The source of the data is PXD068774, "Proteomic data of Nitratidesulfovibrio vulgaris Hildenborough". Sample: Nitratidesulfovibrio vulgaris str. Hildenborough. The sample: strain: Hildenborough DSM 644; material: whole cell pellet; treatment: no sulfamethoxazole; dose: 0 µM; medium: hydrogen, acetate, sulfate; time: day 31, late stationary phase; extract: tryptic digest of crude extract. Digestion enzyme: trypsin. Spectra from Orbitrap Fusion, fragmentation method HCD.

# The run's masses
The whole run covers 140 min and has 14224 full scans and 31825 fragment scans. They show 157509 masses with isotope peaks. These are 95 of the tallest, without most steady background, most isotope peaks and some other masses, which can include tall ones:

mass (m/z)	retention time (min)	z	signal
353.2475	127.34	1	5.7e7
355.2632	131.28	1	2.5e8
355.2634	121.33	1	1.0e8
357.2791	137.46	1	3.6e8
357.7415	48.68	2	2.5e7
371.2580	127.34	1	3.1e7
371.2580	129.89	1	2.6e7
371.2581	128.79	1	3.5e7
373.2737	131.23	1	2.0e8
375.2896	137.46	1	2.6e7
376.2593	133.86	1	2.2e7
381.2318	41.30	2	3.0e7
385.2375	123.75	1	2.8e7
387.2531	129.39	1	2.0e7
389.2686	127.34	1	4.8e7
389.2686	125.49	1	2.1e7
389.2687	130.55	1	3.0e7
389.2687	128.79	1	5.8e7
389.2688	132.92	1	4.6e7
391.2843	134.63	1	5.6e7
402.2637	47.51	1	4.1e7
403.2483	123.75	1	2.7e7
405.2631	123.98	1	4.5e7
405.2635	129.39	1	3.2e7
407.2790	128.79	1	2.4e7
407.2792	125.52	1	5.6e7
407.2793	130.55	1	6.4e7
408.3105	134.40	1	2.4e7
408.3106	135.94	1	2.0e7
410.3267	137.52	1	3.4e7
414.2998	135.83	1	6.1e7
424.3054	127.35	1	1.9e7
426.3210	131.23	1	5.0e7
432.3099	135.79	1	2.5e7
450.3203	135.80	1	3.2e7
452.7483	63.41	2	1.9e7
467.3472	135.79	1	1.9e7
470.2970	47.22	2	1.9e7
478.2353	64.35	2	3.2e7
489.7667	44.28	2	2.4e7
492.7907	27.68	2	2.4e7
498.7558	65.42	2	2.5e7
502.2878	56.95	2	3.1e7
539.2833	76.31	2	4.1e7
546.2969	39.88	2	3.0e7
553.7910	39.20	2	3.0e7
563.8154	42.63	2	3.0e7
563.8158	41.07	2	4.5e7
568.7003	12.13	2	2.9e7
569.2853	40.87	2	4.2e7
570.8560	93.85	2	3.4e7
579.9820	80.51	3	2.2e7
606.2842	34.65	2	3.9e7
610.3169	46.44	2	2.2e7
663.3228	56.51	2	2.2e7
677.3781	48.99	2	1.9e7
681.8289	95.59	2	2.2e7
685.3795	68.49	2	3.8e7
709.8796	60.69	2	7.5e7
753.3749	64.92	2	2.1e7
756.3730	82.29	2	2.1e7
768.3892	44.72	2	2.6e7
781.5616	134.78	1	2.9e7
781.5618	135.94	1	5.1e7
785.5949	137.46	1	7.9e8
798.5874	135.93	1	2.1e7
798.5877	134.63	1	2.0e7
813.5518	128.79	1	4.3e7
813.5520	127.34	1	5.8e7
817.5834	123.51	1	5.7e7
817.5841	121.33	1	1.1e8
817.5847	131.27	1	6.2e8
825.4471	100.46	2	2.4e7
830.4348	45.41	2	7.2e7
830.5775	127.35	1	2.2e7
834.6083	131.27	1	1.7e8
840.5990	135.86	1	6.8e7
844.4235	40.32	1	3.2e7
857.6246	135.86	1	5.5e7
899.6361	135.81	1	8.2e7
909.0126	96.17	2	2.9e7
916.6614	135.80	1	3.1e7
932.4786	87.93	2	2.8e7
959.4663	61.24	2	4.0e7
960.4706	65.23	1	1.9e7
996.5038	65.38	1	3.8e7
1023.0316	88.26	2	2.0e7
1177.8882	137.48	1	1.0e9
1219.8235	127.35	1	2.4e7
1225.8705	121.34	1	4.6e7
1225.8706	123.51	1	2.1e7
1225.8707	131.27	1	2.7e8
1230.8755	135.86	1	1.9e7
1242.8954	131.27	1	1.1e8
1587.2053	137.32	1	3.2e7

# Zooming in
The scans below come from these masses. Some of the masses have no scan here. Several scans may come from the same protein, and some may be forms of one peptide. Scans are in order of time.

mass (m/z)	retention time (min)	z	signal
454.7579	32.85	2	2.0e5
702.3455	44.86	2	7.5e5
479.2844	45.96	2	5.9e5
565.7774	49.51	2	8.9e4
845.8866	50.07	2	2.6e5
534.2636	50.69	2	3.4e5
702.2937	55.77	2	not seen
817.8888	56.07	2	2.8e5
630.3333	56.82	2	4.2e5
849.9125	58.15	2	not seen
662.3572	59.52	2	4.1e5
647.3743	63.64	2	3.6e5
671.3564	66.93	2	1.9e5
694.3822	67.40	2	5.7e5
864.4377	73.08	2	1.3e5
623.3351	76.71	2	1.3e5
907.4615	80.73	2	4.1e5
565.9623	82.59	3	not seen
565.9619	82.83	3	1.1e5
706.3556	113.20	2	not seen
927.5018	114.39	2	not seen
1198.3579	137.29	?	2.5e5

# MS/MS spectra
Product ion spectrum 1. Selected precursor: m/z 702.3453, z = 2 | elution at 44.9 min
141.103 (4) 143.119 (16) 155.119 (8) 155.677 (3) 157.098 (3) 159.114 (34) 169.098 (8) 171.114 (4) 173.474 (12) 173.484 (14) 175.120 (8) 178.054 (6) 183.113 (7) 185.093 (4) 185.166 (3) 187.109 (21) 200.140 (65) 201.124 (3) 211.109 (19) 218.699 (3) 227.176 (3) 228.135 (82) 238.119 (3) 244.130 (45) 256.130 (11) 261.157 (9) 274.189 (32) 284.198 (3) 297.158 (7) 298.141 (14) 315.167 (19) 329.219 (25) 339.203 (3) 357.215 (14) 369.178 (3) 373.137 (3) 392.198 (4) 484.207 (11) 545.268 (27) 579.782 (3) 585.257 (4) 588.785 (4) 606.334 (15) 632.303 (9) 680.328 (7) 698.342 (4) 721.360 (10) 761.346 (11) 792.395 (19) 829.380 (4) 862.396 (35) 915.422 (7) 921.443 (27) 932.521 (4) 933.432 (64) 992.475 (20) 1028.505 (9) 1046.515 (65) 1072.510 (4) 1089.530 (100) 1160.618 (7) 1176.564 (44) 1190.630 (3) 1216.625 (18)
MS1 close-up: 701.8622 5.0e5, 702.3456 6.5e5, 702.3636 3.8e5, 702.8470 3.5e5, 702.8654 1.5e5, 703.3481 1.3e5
Peak labels: 261.157 is y2 +NK, 392.198 is y3 +M, 606.334 is y5 +TL, 721.360 is y6 +D, 792.395 is y7 +A, 921.443 is y8 +E, 992.475 is y9 +A, 1089.530 is y10 +P, 545.268 is y10^2, 1176.564 is y11 +S, 588.785 is y11^2, 228.135 is b2 +NL, 315.167 is b3 +S, 244.130 is y2-17, 1072.510 is y10-17, 579.782 is y11-18^2, 211.109 is b2-17, 297.158 is b3-18, 298.141 is b3-17, 200.140 is a2, 141.103 is internal PA-28, 157.098 is internal SP-28, 169.098 is internal PA, 183.113 is internal LS-18, 185.093 is internal SP, 201.124 is internal LS, 238.119 is internal SPA-18, 256.130 is internal SPA, 369.178 is internal PAEA, 484.207 is internal PAEAD, 585.257 is internal PAEADT
Possible peptides:
  NLSPAEADTLMNK (secure, 99%)
Source protein: Acetate kinase (ackA, Q726S6)
Looks chimeric with: SVGILATENEDVR [z=2] - 175.120 is y1, 187.109 is b2, 274.189 is y2, 357.215 is b4, 632.303 is y5, 761.346 is y6, 862.396 is y7, 933.432 is y8, 1046.515 is y9, 1216.625 is y11

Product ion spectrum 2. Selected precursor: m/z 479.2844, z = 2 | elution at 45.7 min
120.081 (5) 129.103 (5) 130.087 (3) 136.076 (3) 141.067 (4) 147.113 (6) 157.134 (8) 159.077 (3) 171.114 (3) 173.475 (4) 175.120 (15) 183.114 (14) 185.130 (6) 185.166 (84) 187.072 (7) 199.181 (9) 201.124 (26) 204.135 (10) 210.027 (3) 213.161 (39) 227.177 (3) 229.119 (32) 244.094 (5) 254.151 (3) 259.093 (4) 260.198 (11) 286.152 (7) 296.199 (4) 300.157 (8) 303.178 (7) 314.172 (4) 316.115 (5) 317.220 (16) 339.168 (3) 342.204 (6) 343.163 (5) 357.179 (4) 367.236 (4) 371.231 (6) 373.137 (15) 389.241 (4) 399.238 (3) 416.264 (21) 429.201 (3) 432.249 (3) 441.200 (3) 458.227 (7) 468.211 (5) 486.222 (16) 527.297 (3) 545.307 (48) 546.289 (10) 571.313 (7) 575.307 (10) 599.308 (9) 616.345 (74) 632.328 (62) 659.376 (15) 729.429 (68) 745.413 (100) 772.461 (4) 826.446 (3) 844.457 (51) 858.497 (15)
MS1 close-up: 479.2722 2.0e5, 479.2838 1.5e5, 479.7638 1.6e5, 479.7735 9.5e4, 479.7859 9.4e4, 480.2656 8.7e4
Peak labels: 147.113 is y1 +K, 260.198 is y2 +I, 389.241 is y3 +E, 575.307 is y5 +GE, 632.328 is y6 +G, 745.413 is y7 +L, 858.497 is y8 +L, 213.161 is b2 +VL, 129.103 is y1-18, 130.087 is y1-17, 371.231 is y3-18, 185.166 is a2, 244.094 is internal GGE, 316.115 is internal GEE, 357.179 is internal LGGE, 373.137 is internal GGEE, 429.201 is internal GEEI
Possible peptides:
  VLLGGEEIK (secure, 99%)
Source protein: Acetate kinase (ackA, Q726S6)

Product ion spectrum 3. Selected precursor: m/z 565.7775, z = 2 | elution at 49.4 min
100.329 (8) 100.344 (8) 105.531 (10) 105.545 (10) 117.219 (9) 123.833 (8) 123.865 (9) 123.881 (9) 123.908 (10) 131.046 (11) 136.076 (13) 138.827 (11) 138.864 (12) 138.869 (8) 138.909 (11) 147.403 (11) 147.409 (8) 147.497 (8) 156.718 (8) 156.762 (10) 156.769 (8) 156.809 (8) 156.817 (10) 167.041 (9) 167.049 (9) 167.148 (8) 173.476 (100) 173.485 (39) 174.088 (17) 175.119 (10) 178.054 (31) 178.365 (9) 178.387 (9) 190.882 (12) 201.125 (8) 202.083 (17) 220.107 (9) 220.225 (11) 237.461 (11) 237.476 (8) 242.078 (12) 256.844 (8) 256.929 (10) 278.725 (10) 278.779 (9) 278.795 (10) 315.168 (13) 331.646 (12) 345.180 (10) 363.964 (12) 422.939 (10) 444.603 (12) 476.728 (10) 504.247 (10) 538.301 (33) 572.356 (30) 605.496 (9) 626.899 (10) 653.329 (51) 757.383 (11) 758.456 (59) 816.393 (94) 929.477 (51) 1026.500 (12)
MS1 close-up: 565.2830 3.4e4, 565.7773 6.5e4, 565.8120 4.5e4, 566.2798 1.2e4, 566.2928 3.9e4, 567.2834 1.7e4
Peak labels: 175.119 is y1 +R, 538.301 is y4 +SYI, 653.329 is y5 +D, 816.393 is y6 +Y, 929.477 is y7 +L, 202.083 is b2 +NS, 315.168 is b3 +L, 174.088 is a2, 136.076 is immonium Y
Possible peptides:
  NSLYDSYIR (secure, 99%)
Source protein: Adenine specific DNA methyltransferase, putative (DVU_2175, Q72A22)

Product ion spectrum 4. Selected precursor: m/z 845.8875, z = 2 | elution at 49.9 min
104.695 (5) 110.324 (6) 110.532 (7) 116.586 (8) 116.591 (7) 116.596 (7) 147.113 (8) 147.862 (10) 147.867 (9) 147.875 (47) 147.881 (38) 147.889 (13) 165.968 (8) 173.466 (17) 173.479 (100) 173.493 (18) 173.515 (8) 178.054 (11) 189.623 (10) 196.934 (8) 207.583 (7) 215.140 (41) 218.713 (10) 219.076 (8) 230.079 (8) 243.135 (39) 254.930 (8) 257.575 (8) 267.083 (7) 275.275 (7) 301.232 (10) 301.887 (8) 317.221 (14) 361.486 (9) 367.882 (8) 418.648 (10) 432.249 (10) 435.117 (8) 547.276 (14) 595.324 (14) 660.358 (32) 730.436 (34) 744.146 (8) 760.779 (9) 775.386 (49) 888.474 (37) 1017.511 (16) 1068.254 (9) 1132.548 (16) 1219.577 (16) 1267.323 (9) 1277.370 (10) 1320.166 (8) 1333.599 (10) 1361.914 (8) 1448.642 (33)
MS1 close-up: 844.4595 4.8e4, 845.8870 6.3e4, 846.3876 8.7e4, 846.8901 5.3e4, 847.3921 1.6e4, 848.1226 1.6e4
Peak labels: 147.113 is y1 +K, 317.221 is y3 +AV, 432.249 is y4 +D, 547.276 is y5 +D, 660.358 is y6 +L, 775.386 is y7 +D, 888.474 is y8 +L, 1017.511 is y9 +E, 1132.548 is y10 +D, 1219.577 is y11 +S, 1333.599 is y12 +N, 1448.642 is y13 +D, 243.135 is b2 +IE, 215.140 is a2
Possible peptides:
  IEDNSDELDLDDAVK (secure, 99%)
Source protein: Adenine specific DNA methyltransferase, putative (DVU_2175, Q72A22)

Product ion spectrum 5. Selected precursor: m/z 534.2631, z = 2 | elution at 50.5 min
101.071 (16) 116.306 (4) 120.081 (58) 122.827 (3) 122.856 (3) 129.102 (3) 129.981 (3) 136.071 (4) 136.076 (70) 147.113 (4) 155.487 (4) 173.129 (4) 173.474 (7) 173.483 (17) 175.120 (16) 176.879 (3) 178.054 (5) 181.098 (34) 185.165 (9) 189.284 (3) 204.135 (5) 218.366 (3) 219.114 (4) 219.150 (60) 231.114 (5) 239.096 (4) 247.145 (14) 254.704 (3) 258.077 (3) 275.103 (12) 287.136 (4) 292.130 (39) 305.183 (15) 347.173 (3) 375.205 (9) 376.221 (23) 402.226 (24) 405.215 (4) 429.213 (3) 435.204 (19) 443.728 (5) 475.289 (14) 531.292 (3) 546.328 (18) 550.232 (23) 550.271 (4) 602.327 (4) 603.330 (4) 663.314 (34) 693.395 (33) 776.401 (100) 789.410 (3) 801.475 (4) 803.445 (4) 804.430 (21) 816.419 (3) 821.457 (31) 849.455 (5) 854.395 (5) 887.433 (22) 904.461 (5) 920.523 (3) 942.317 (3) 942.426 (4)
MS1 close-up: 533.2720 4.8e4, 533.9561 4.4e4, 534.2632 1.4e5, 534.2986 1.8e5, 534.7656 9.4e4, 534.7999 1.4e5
Peak labels: 175.120 is y1 +R, 435.204 is y3 +ME, 550.232 is y4 +D, 663.314 is y5 +I, 776.401 is y6 +L, 904.461 is y7 +Q, 292.130 is b2 +YQ, 405.215 is b3 +L, 287.136 is y2-17, 887.433 is y7-17, 443.728 is y7-18^2, 275.103 is b2-17, 101.071 is immonium Q, 136.076 is immonium Y
Possible peptides:
  YQLIDMER (secure, 99%)
Source protein: Acetate kinase (ackA, Q726S6)
Looks chimeric with: FVQFAVATGK [z=2] - 147.113 is y1, 204.135 is y2, 247.145 is b2, 305.183 is y3, 375.205 is b3, 376.221 is y4, 475.289 is y5, 546.328 is y6, 693.395 is y7, 821.457 is y8, 920.523 is y9

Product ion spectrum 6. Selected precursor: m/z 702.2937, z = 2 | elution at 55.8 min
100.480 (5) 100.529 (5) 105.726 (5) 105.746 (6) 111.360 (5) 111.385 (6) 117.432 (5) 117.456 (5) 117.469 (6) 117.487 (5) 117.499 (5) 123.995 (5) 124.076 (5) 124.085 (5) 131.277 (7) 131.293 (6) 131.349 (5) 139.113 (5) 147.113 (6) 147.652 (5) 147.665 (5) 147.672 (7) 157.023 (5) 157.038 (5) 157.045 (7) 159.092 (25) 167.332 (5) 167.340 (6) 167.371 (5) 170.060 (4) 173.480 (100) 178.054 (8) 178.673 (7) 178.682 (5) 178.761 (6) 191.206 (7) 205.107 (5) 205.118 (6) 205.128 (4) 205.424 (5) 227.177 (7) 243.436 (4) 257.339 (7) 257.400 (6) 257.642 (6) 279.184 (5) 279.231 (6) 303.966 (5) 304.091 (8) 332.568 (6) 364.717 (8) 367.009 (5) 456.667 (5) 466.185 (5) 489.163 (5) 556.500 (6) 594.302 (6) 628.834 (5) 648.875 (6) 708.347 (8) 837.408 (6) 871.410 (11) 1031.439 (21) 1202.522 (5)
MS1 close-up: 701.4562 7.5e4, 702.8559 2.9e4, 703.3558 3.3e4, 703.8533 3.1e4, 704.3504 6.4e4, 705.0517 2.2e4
Peak labels: 594.302 is y5, 708.347 is y6 +N, 871.410 is y7 +Y, 1031.439 is y8 +C[+57.0215], 159.092 is immonium W
Possible peptides:
  DAWC[+57.0215]YNFSGQR (probable, 90%)
Source protein: Adenine specific DNA methyltransferase, putative (DVU_2175, Q72A22)

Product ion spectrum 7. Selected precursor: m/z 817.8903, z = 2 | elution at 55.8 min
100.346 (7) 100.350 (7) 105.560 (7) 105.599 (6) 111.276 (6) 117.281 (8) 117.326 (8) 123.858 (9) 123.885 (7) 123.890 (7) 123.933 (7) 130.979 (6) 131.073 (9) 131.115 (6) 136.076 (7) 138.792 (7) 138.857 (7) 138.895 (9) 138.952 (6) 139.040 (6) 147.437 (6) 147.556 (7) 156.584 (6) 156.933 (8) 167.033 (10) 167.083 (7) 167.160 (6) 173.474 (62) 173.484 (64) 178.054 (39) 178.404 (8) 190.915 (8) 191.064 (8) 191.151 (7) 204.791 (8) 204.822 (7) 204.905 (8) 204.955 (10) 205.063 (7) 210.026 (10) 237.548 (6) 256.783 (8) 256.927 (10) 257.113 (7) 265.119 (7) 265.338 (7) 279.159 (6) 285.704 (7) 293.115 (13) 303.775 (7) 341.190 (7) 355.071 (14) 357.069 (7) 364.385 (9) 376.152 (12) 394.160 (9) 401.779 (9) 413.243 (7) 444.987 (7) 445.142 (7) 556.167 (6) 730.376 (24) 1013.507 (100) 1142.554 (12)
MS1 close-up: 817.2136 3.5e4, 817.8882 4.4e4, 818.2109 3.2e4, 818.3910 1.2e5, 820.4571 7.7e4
Peak labels: 730.376 is y6, 1013.507 is y8 +PW, 1142.554 is y9 +E, 293.115 is b2 +YE, 394.160 is b3 +T, 376.152 is b3-18, 265.119 is a2, 136.076 is immonium Y
Possible peptides:
  YETVEPWPVTEER (probable, 90%)
Source protein: Adenine specific DNA methyltransferase, putative (DVU_2175, Q72A22)

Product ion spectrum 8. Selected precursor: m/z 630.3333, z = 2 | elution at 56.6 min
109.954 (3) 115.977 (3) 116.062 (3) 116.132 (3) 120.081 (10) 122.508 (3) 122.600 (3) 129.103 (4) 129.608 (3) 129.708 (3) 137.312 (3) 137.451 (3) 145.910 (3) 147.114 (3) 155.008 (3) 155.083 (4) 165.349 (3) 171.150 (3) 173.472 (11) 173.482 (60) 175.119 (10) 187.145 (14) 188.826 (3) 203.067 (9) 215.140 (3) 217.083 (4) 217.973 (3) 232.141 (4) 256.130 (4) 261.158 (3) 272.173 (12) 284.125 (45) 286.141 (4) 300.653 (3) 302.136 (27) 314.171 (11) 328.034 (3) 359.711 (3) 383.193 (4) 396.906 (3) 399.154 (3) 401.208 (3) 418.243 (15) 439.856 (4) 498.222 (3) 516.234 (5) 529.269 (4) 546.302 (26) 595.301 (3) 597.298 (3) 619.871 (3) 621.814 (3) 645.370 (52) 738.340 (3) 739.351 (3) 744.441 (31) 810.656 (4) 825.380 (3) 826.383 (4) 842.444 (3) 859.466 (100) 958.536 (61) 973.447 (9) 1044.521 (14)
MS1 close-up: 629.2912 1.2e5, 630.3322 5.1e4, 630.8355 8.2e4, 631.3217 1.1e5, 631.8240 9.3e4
Peak labels: 175.119 is y1 +R, 232.141 is y2 +G, 418.243 is y4 +SV, 546.302 is y5 +Q, 645.370 is y6 +V, 744.441 is y7 +V, 859.466 is y8 +D, 958.536 is y9 +V, 203.067 is b2 +DS, 302.136 is b3 +V, 401.208 is b4 +V, 516.234 is b5 +D, 529.269 is y5-17, 842.444 is y8-17, 284.125 is b3-18, 383.193 is b4-18, 498.222 is b5-18, 314.171 is internal VVD
Possible peptides:
  DSVVDVVQSVGR (secure, 99%)
Source protein: Adenine specific DNA methyltransferase, putative (DVU_2175, Q72A22)

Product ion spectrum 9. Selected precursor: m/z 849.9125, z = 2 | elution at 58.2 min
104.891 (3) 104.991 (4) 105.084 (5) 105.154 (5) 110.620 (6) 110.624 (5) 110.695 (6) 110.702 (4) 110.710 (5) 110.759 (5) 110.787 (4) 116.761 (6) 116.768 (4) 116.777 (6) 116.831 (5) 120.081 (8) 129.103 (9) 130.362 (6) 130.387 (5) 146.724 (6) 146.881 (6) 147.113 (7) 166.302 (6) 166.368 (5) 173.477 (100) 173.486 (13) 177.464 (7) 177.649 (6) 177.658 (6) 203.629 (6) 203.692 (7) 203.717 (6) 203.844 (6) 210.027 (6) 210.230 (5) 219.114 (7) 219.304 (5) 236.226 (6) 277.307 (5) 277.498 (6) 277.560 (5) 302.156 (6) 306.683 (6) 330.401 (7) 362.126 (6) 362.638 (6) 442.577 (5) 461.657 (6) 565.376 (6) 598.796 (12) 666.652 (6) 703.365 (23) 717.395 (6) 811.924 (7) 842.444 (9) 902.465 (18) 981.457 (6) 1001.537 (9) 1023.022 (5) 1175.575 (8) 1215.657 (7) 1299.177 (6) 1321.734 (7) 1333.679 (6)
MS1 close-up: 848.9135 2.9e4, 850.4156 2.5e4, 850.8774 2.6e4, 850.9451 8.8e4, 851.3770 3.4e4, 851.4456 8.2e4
Peak labels: 147.113 is y1 +K, 902.465 is b7, 129.103 is y1-18, 120.081 is immonium F
Possible peptides:
  AYFNRHLNNC[+57.0215]VYK (uncertain, 55%)
Source protein: Adenine specific DNA methyltransferase, putative (DVU_2175, Q72A22), if the peptide is right

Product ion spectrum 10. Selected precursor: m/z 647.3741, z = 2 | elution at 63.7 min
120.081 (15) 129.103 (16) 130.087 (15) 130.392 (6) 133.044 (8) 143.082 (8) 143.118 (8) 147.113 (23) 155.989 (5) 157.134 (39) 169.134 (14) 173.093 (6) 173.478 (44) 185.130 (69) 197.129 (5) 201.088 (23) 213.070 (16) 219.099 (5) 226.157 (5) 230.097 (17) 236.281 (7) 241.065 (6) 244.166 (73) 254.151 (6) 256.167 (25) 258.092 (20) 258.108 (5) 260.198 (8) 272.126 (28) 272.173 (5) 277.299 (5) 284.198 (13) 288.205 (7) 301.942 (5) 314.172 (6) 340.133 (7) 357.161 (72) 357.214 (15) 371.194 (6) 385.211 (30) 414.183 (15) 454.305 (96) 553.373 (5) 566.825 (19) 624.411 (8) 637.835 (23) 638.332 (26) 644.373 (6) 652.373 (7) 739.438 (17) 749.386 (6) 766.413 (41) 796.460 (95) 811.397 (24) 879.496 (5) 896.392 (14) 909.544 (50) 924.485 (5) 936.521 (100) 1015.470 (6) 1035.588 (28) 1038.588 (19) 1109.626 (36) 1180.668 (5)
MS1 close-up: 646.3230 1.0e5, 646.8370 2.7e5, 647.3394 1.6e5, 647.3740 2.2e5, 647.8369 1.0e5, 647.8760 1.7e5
Peak labels: 147.113 is y1 +K, 244.166 is y2 +P, 454.305 is y4 +PL, 553.373 is y5 +V, 624.411 is y6 +A, 739.438 is y7 +D, 796.460 is y8 +G, 909.544 is y9 +L, 1038.588 is y10 +E, 1109.626 is y11 +A, 1180.668 is y12 +A, 185.130 is b2 +IA, 256.167 is b3 +A, 385.211 is b4 +E, 129.103 is y1-18, 130.087 is y1-17, 226.157 is y2-18, 157.134 is a2, 357.214 is a4, 143.082 is internal AA, 169.134 is internal VP-28, 173.093 is internal AE-28, 197.129 is internal VP, 201.088 is internal AE, 272.126 is internal AAE, 314.172 is internal AEL, 371.194 is internal AELG
Possible peptides:
  IAAELGDAVPLPK (secure, 99%)
Source protein: Adenine specific DNA methyltransferase, putative (DVU_2175, Q72A22)
Looks chimeric with: C[+57.0215]PVGINTGSFIK [z=2] - 258.092 is b2, 260.198 is y2, 357.161 is b3, 414.183 is b4, 652.373 is y6, 766.413 is y7, 879.496 is y8, 936.521 is y9, 1035.588 is y10

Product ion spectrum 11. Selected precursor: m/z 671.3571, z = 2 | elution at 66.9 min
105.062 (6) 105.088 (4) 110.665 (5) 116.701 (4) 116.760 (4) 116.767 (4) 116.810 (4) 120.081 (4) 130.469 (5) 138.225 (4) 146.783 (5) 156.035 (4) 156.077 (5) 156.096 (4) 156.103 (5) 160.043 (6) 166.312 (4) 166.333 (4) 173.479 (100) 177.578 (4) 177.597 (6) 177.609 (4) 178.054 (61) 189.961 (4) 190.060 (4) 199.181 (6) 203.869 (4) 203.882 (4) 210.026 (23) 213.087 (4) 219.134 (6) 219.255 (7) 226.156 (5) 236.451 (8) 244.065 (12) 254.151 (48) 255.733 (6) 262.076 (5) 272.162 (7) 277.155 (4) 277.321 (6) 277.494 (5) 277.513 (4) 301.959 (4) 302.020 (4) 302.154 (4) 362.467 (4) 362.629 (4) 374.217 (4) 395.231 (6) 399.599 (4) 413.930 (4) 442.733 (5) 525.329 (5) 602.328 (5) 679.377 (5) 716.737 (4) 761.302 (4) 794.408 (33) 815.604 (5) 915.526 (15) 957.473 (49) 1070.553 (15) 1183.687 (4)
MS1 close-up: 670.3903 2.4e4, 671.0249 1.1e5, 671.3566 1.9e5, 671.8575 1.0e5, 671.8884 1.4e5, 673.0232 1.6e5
Peak labels: 395.231 is y3 +TFK, 679.377 is y6 +GNI, 794.408 is y7 +N[+0.9840], 957.473 is y8 +Y, 1070.553 is y9 +I, 272.162 is b3 +GTI, 277.155 is y2-17, 254.151 is b3-18, 120.081 is immonium F
Possible peptides:
  GTIIYN[+0.9840]GNITFK (favoured, 75%)
Source protein: Adenine specific DNA methyltransferase, putative (DVU_2175, Q72A22), if the peptide is right

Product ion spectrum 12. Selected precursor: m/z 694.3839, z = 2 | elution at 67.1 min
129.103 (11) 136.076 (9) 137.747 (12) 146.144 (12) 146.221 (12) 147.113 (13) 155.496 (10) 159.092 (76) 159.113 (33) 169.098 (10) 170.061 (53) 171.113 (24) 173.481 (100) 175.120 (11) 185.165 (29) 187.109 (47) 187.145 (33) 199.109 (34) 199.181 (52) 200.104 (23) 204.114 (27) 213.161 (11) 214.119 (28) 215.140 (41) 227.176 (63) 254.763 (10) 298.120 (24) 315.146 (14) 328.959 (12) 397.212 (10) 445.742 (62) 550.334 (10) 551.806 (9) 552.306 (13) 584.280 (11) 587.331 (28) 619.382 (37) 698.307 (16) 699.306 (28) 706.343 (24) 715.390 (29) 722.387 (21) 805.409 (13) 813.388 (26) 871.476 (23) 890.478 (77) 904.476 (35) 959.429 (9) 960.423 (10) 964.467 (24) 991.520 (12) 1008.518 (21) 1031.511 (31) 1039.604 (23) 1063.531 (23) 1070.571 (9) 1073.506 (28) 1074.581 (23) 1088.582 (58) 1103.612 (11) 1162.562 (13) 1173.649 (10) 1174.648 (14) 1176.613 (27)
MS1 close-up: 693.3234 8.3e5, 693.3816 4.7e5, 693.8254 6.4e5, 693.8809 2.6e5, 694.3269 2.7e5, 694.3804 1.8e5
Peak labels: 175.120 is y1 +R, 550.334 is y4 +VLY, 722.387 is y6 +GD, 397.212 is y7^2 +A, 890.478 is y8 +P, 445.742 is y8^2, 991.520 is y9 +T, 1088.582 is y10 +P, 187.109 is b2 +SV, 1070.571 is y10-18, 169.098 is b2-18, 159.113 is a2, 136.076 is immonium Y
Possible peptides:
  SVLPTPAGDVLYR (secure, 99%)
Source protein: Transcriptional regulator, LysR family (DVU_1331, Q72CF2)

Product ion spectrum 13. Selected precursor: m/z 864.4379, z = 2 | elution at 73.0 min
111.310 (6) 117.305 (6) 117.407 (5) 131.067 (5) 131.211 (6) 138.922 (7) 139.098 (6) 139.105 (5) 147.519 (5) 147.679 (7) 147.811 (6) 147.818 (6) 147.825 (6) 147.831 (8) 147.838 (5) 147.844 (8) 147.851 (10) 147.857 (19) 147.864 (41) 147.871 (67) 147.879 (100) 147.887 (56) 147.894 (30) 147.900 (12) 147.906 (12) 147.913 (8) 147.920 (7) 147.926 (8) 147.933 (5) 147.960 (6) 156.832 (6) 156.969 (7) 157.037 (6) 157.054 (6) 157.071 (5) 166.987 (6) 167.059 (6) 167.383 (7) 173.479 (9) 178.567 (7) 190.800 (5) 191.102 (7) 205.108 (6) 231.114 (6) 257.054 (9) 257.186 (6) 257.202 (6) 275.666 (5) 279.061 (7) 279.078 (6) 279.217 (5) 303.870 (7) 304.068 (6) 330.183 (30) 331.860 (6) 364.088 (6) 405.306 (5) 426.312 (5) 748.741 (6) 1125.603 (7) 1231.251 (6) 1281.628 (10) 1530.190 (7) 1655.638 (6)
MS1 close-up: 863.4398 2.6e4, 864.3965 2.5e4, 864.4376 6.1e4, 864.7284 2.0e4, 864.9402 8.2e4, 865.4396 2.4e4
Peak labels: no assignments
Possible peptides: unassigned

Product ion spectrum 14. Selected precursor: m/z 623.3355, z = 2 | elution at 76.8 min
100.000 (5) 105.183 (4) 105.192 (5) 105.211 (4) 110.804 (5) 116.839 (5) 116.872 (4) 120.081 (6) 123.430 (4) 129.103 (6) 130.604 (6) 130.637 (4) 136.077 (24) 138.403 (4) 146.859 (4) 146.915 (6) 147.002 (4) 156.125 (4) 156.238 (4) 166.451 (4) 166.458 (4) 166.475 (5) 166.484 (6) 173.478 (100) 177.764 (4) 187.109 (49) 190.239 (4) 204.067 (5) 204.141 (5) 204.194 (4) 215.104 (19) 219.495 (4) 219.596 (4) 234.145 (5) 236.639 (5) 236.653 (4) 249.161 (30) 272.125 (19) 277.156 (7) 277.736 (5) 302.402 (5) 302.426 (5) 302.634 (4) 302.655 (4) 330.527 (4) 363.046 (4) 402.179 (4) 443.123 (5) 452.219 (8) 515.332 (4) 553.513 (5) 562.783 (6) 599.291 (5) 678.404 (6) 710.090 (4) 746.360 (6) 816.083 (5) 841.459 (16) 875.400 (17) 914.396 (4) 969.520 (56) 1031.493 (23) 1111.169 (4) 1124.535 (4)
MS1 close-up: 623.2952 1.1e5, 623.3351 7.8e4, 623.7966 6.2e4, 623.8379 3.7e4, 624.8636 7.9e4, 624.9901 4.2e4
Peak labels: 515.332 is y5, 841.459 is y7 +YY, 969.520 is y9 +GA, 277.156 is b2 +YI, 249.161 is a2, 136.077 is immonium Y
Possible peptides:
  YIGAYYAVLGR (probable, 90%)
Source protein: Acetate kinase (ackA, Q726S6)
Looks chimeric with: DVGVEFFSMSK [z=2] - 215.104 is b2, 234.145 is y2, 272.125 is b3, 452.219 is y4, 599.291 is y5, 746.360 is y6, 875.400 is y7, 1031.493 is y9

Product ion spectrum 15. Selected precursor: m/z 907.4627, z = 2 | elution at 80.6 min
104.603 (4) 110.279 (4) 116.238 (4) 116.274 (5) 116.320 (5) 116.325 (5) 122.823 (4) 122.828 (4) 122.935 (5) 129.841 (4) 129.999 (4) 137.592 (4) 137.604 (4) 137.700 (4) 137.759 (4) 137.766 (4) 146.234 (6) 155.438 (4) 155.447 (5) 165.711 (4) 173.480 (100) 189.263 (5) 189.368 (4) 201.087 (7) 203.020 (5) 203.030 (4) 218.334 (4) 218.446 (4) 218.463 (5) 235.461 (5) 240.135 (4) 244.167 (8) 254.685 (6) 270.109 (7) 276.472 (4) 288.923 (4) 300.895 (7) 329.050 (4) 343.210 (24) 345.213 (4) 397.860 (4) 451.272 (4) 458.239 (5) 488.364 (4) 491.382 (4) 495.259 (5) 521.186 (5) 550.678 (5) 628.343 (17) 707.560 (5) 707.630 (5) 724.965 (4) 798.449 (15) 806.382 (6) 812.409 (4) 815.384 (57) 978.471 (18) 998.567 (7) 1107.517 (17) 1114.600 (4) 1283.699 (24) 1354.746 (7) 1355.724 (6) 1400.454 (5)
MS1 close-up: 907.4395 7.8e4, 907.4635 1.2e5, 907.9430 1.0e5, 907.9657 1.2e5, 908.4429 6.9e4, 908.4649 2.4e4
Peak labels: 343.210 is y3 +PAR, 458.239 is y4 +D, 628.343 is y6 +AV, 798.449 is y8 +GI, 998.567 is y10 +SL, 1283.699 is y13 +GLD, 1354.746 is y14 +A, 201.087 is b2 +AE
Possible peptides:
  AEVC[+57.0215]AGLDSLGIAVDPAR (probable, 90%)
Source protein: Acetate kinase (ackA, Q726S6)

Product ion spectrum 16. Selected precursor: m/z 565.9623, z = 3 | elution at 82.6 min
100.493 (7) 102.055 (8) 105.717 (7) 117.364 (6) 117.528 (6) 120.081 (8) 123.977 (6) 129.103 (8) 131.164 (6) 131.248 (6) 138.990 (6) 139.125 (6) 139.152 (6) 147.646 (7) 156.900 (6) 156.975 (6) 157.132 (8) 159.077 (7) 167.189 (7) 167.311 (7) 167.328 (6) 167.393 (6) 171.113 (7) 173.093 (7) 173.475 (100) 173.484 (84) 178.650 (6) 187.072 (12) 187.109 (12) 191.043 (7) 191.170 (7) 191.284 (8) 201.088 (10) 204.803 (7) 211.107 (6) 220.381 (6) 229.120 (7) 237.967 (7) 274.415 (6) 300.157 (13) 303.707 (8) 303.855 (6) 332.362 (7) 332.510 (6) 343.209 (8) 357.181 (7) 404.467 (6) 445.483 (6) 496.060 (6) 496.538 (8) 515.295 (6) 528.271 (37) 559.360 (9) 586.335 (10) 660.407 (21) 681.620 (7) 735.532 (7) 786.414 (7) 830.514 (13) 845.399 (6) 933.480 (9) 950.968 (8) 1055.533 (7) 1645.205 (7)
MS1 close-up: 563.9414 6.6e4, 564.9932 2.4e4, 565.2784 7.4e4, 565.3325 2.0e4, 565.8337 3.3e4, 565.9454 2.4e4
Peak labels: 343.209 is y3 +PAR, 845.399 is y7, 1055.533 is y9 +PL, 187.072 is b2 +GE, 300.157 is b3 +L, 528.271 is b5 +VE, 159.077 is a2, 102.055 is immonium E
Possible peptides:
  GELVEIPLSDYHPAR (probable, 90%)
Source protein: Transcriptional regulator, LysR family (DVU_1331, Q72CF2)

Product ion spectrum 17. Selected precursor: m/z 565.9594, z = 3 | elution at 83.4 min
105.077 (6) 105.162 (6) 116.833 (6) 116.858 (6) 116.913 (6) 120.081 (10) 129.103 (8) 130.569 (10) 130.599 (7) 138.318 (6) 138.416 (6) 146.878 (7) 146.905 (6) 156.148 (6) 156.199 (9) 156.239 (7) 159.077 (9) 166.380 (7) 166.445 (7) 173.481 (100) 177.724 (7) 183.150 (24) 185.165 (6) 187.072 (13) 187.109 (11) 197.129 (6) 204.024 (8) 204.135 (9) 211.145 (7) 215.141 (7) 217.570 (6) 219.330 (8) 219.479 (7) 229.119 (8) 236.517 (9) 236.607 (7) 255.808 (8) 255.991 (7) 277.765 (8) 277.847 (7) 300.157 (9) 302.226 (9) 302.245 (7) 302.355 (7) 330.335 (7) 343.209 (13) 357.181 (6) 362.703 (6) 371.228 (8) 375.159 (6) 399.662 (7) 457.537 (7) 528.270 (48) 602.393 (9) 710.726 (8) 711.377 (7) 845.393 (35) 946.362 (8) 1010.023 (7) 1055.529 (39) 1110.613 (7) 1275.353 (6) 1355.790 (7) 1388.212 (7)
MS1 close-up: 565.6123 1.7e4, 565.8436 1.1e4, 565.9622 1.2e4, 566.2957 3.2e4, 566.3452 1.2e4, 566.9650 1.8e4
Same precursor as scan 16. The peaks in common include scan 16's b2, b3, b5, y3, y7 and y9.
Peak labels: 343.209 is y3 +PAR, 845.393 is y7, 1055.529 is y9 +PL, 187.072 is b2 +GE, 300.157 is b3 +L, 528.270 is b5 +VE, 159.077 is a2
Possible peptides:
  GELVEIPLSDYHPAR (probable, 90%)
Source protein: Transcriptional regulator, LysR family (DVU_1331, Q72CF2)

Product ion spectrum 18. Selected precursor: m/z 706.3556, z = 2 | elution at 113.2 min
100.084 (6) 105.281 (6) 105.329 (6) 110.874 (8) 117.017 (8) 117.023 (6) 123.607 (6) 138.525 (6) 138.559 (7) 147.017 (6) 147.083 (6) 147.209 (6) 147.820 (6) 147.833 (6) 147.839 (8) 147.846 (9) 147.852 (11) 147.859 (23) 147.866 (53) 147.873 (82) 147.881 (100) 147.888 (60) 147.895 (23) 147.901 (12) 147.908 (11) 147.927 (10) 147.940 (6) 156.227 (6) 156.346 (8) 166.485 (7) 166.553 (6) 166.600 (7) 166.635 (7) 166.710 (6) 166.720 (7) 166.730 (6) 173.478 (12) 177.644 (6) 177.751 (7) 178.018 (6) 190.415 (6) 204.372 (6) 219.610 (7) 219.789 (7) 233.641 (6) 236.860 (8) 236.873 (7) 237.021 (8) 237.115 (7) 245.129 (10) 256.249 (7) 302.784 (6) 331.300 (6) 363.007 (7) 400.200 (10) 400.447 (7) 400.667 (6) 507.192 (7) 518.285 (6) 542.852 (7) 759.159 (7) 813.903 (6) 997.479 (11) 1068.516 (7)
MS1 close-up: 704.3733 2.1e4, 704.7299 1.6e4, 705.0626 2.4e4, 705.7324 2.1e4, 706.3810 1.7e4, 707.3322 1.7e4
Peak labels: 997.479 is y8, 1068.516 is y9 +A
Possible peptides:
  VPFAPDFWAFSK (uncertain, 60%)
Source protein: Adenine specific DNA methyltransferase, putative (DVU_2175, Q72A22), if the peptide is right

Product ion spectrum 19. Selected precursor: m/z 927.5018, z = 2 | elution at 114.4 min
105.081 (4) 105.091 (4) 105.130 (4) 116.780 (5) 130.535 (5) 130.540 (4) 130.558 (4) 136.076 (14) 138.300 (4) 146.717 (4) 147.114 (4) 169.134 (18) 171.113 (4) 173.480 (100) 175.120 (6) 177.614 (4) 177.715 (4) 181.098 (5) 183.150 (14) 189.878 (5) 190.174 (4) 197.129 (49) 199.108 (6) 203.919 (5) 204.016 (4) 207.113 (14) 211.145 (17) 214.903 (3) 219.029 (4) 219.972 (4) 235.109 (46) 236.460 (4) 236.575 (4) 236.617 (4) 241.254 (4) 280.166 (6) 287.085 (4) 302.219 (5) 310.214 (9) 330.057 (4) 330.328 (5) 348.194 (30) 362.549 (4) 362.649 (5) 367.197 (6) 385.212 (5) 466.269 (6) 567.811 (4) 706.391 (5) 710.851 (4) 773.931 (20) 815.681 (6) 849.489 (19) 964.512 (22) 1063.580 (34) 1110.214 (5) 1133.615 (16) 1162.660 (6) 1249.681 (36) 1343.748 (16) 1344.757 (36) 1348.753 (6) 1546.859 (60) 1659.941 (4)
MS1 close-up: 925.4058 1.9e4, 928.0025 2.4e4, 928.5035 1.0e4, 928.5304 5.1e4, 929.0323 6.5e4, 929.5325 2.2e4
Peak labels: 147.114 is y1 +K, 1133.615 is y9, 1343.748 is y11 +PL, 235.109 is b2 +AY, 348.194 is b3 +L, 207.113 is a2, 136.076 is immonium Y
Possible peptides:
  AYLYPLPIELYEELK (probable, 90%)
Source protein: Acetate kinase (ackA, Q726S6)

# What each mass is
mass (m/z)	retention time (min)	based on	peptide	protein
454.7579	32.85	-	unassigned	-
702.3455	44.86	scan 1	NLSPAEADTLMNK	ackA
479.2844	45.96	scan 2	VLLGGEEIK	ackA
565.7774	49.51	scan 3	NSLYDSYIR	Adenine specific DNA methyltransferase, putative (Q72A22)
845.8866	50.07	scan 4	IEDNSDELDLDDAVK	Adenine specific DNA methyltransferase, putative (Q72A22)
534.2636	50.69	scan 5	YQLIDMER	ackA
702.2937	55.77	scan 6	DAWC[+57.0215]YNFSGQR	Adenine specific DNA methyltransferase, putative (Q72A22)
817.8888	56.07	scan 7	YETVEPWPVTEER	Adenine specific DNA methyltransferase, putative (Q72A22)
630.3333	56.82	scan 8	DSVVDVVQSVGR	Adenine specific DNA methyltransferase, putative (Q72A22)
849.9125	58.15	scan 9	AYFNRHLNNC[+57.0215]VYK (uncertain)	Adenine specific DNA methyltransferase, putative (Q72A22), if the peptide is right
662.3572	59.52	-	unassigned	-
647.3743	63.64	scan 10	IAAELGDAVPLPK	Adenine specific DNA methyltransferase, putative (Q72A22)
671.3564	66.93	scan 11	GTIIYN[+0.9840]GNITFK (uncertain)	Adenine specific DNA methyltransferase, putative (Q72A22), if the peptide is right
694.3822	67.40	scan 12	SVLPTPAGDVLYR	Transcriptional regulator, LysR family (Q72CF2)
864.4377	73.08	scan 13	unassigned	-
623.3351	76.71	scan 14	YIGAYYAVLGR	ackA
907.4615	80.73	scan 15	AEVC[+57.0215]AGLDSLGIAVDPAR	ackA
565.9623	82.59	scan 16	GELVEIPLSDYHPAR	Transcriptional regulator, LysR family (Q72CF2)
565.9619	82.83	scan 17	GELVEIPLSDYHPAR	Transcriptional regulator, LysR family (Q72CF2)
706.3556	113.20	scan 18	VPFAPDFWAFSK (uncertain)	Adenine specific DNA methyltransferase, putative (Q72A22), if the peptide is right
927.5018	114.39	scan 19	AYLYPLPIELYEELK	ackA
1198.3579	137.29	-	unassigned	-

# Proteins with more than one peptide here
- Scans 1, 2, 5, 14, 15 and 19: 6 peptides of Acetate kinase (ackA, Q726S6). These scans cover residues 15-22, 96-104, 163-177, 262-274, 315-325 and 344-361 of its 402 residues.
- Scans 3, 4, 6, 7, 8 and 10: 6 peptides of Adenine specific DNA methyltransferase, putative (DVU_2175, Q72A22). These scans cover residues 423-437, 487-499, 564-575, 1039-1047, 1214-1224 and 1469-1481 of its 1595 residues. Scans 9, 11 and 18 may belong here too.
- Scans 12, 16 and 17: 2 peptides of Transcriptional regulator, LysR family (DVU_1331, Q72CF2). These scans cover residues 55-67 and 255-269 of its 308 residues.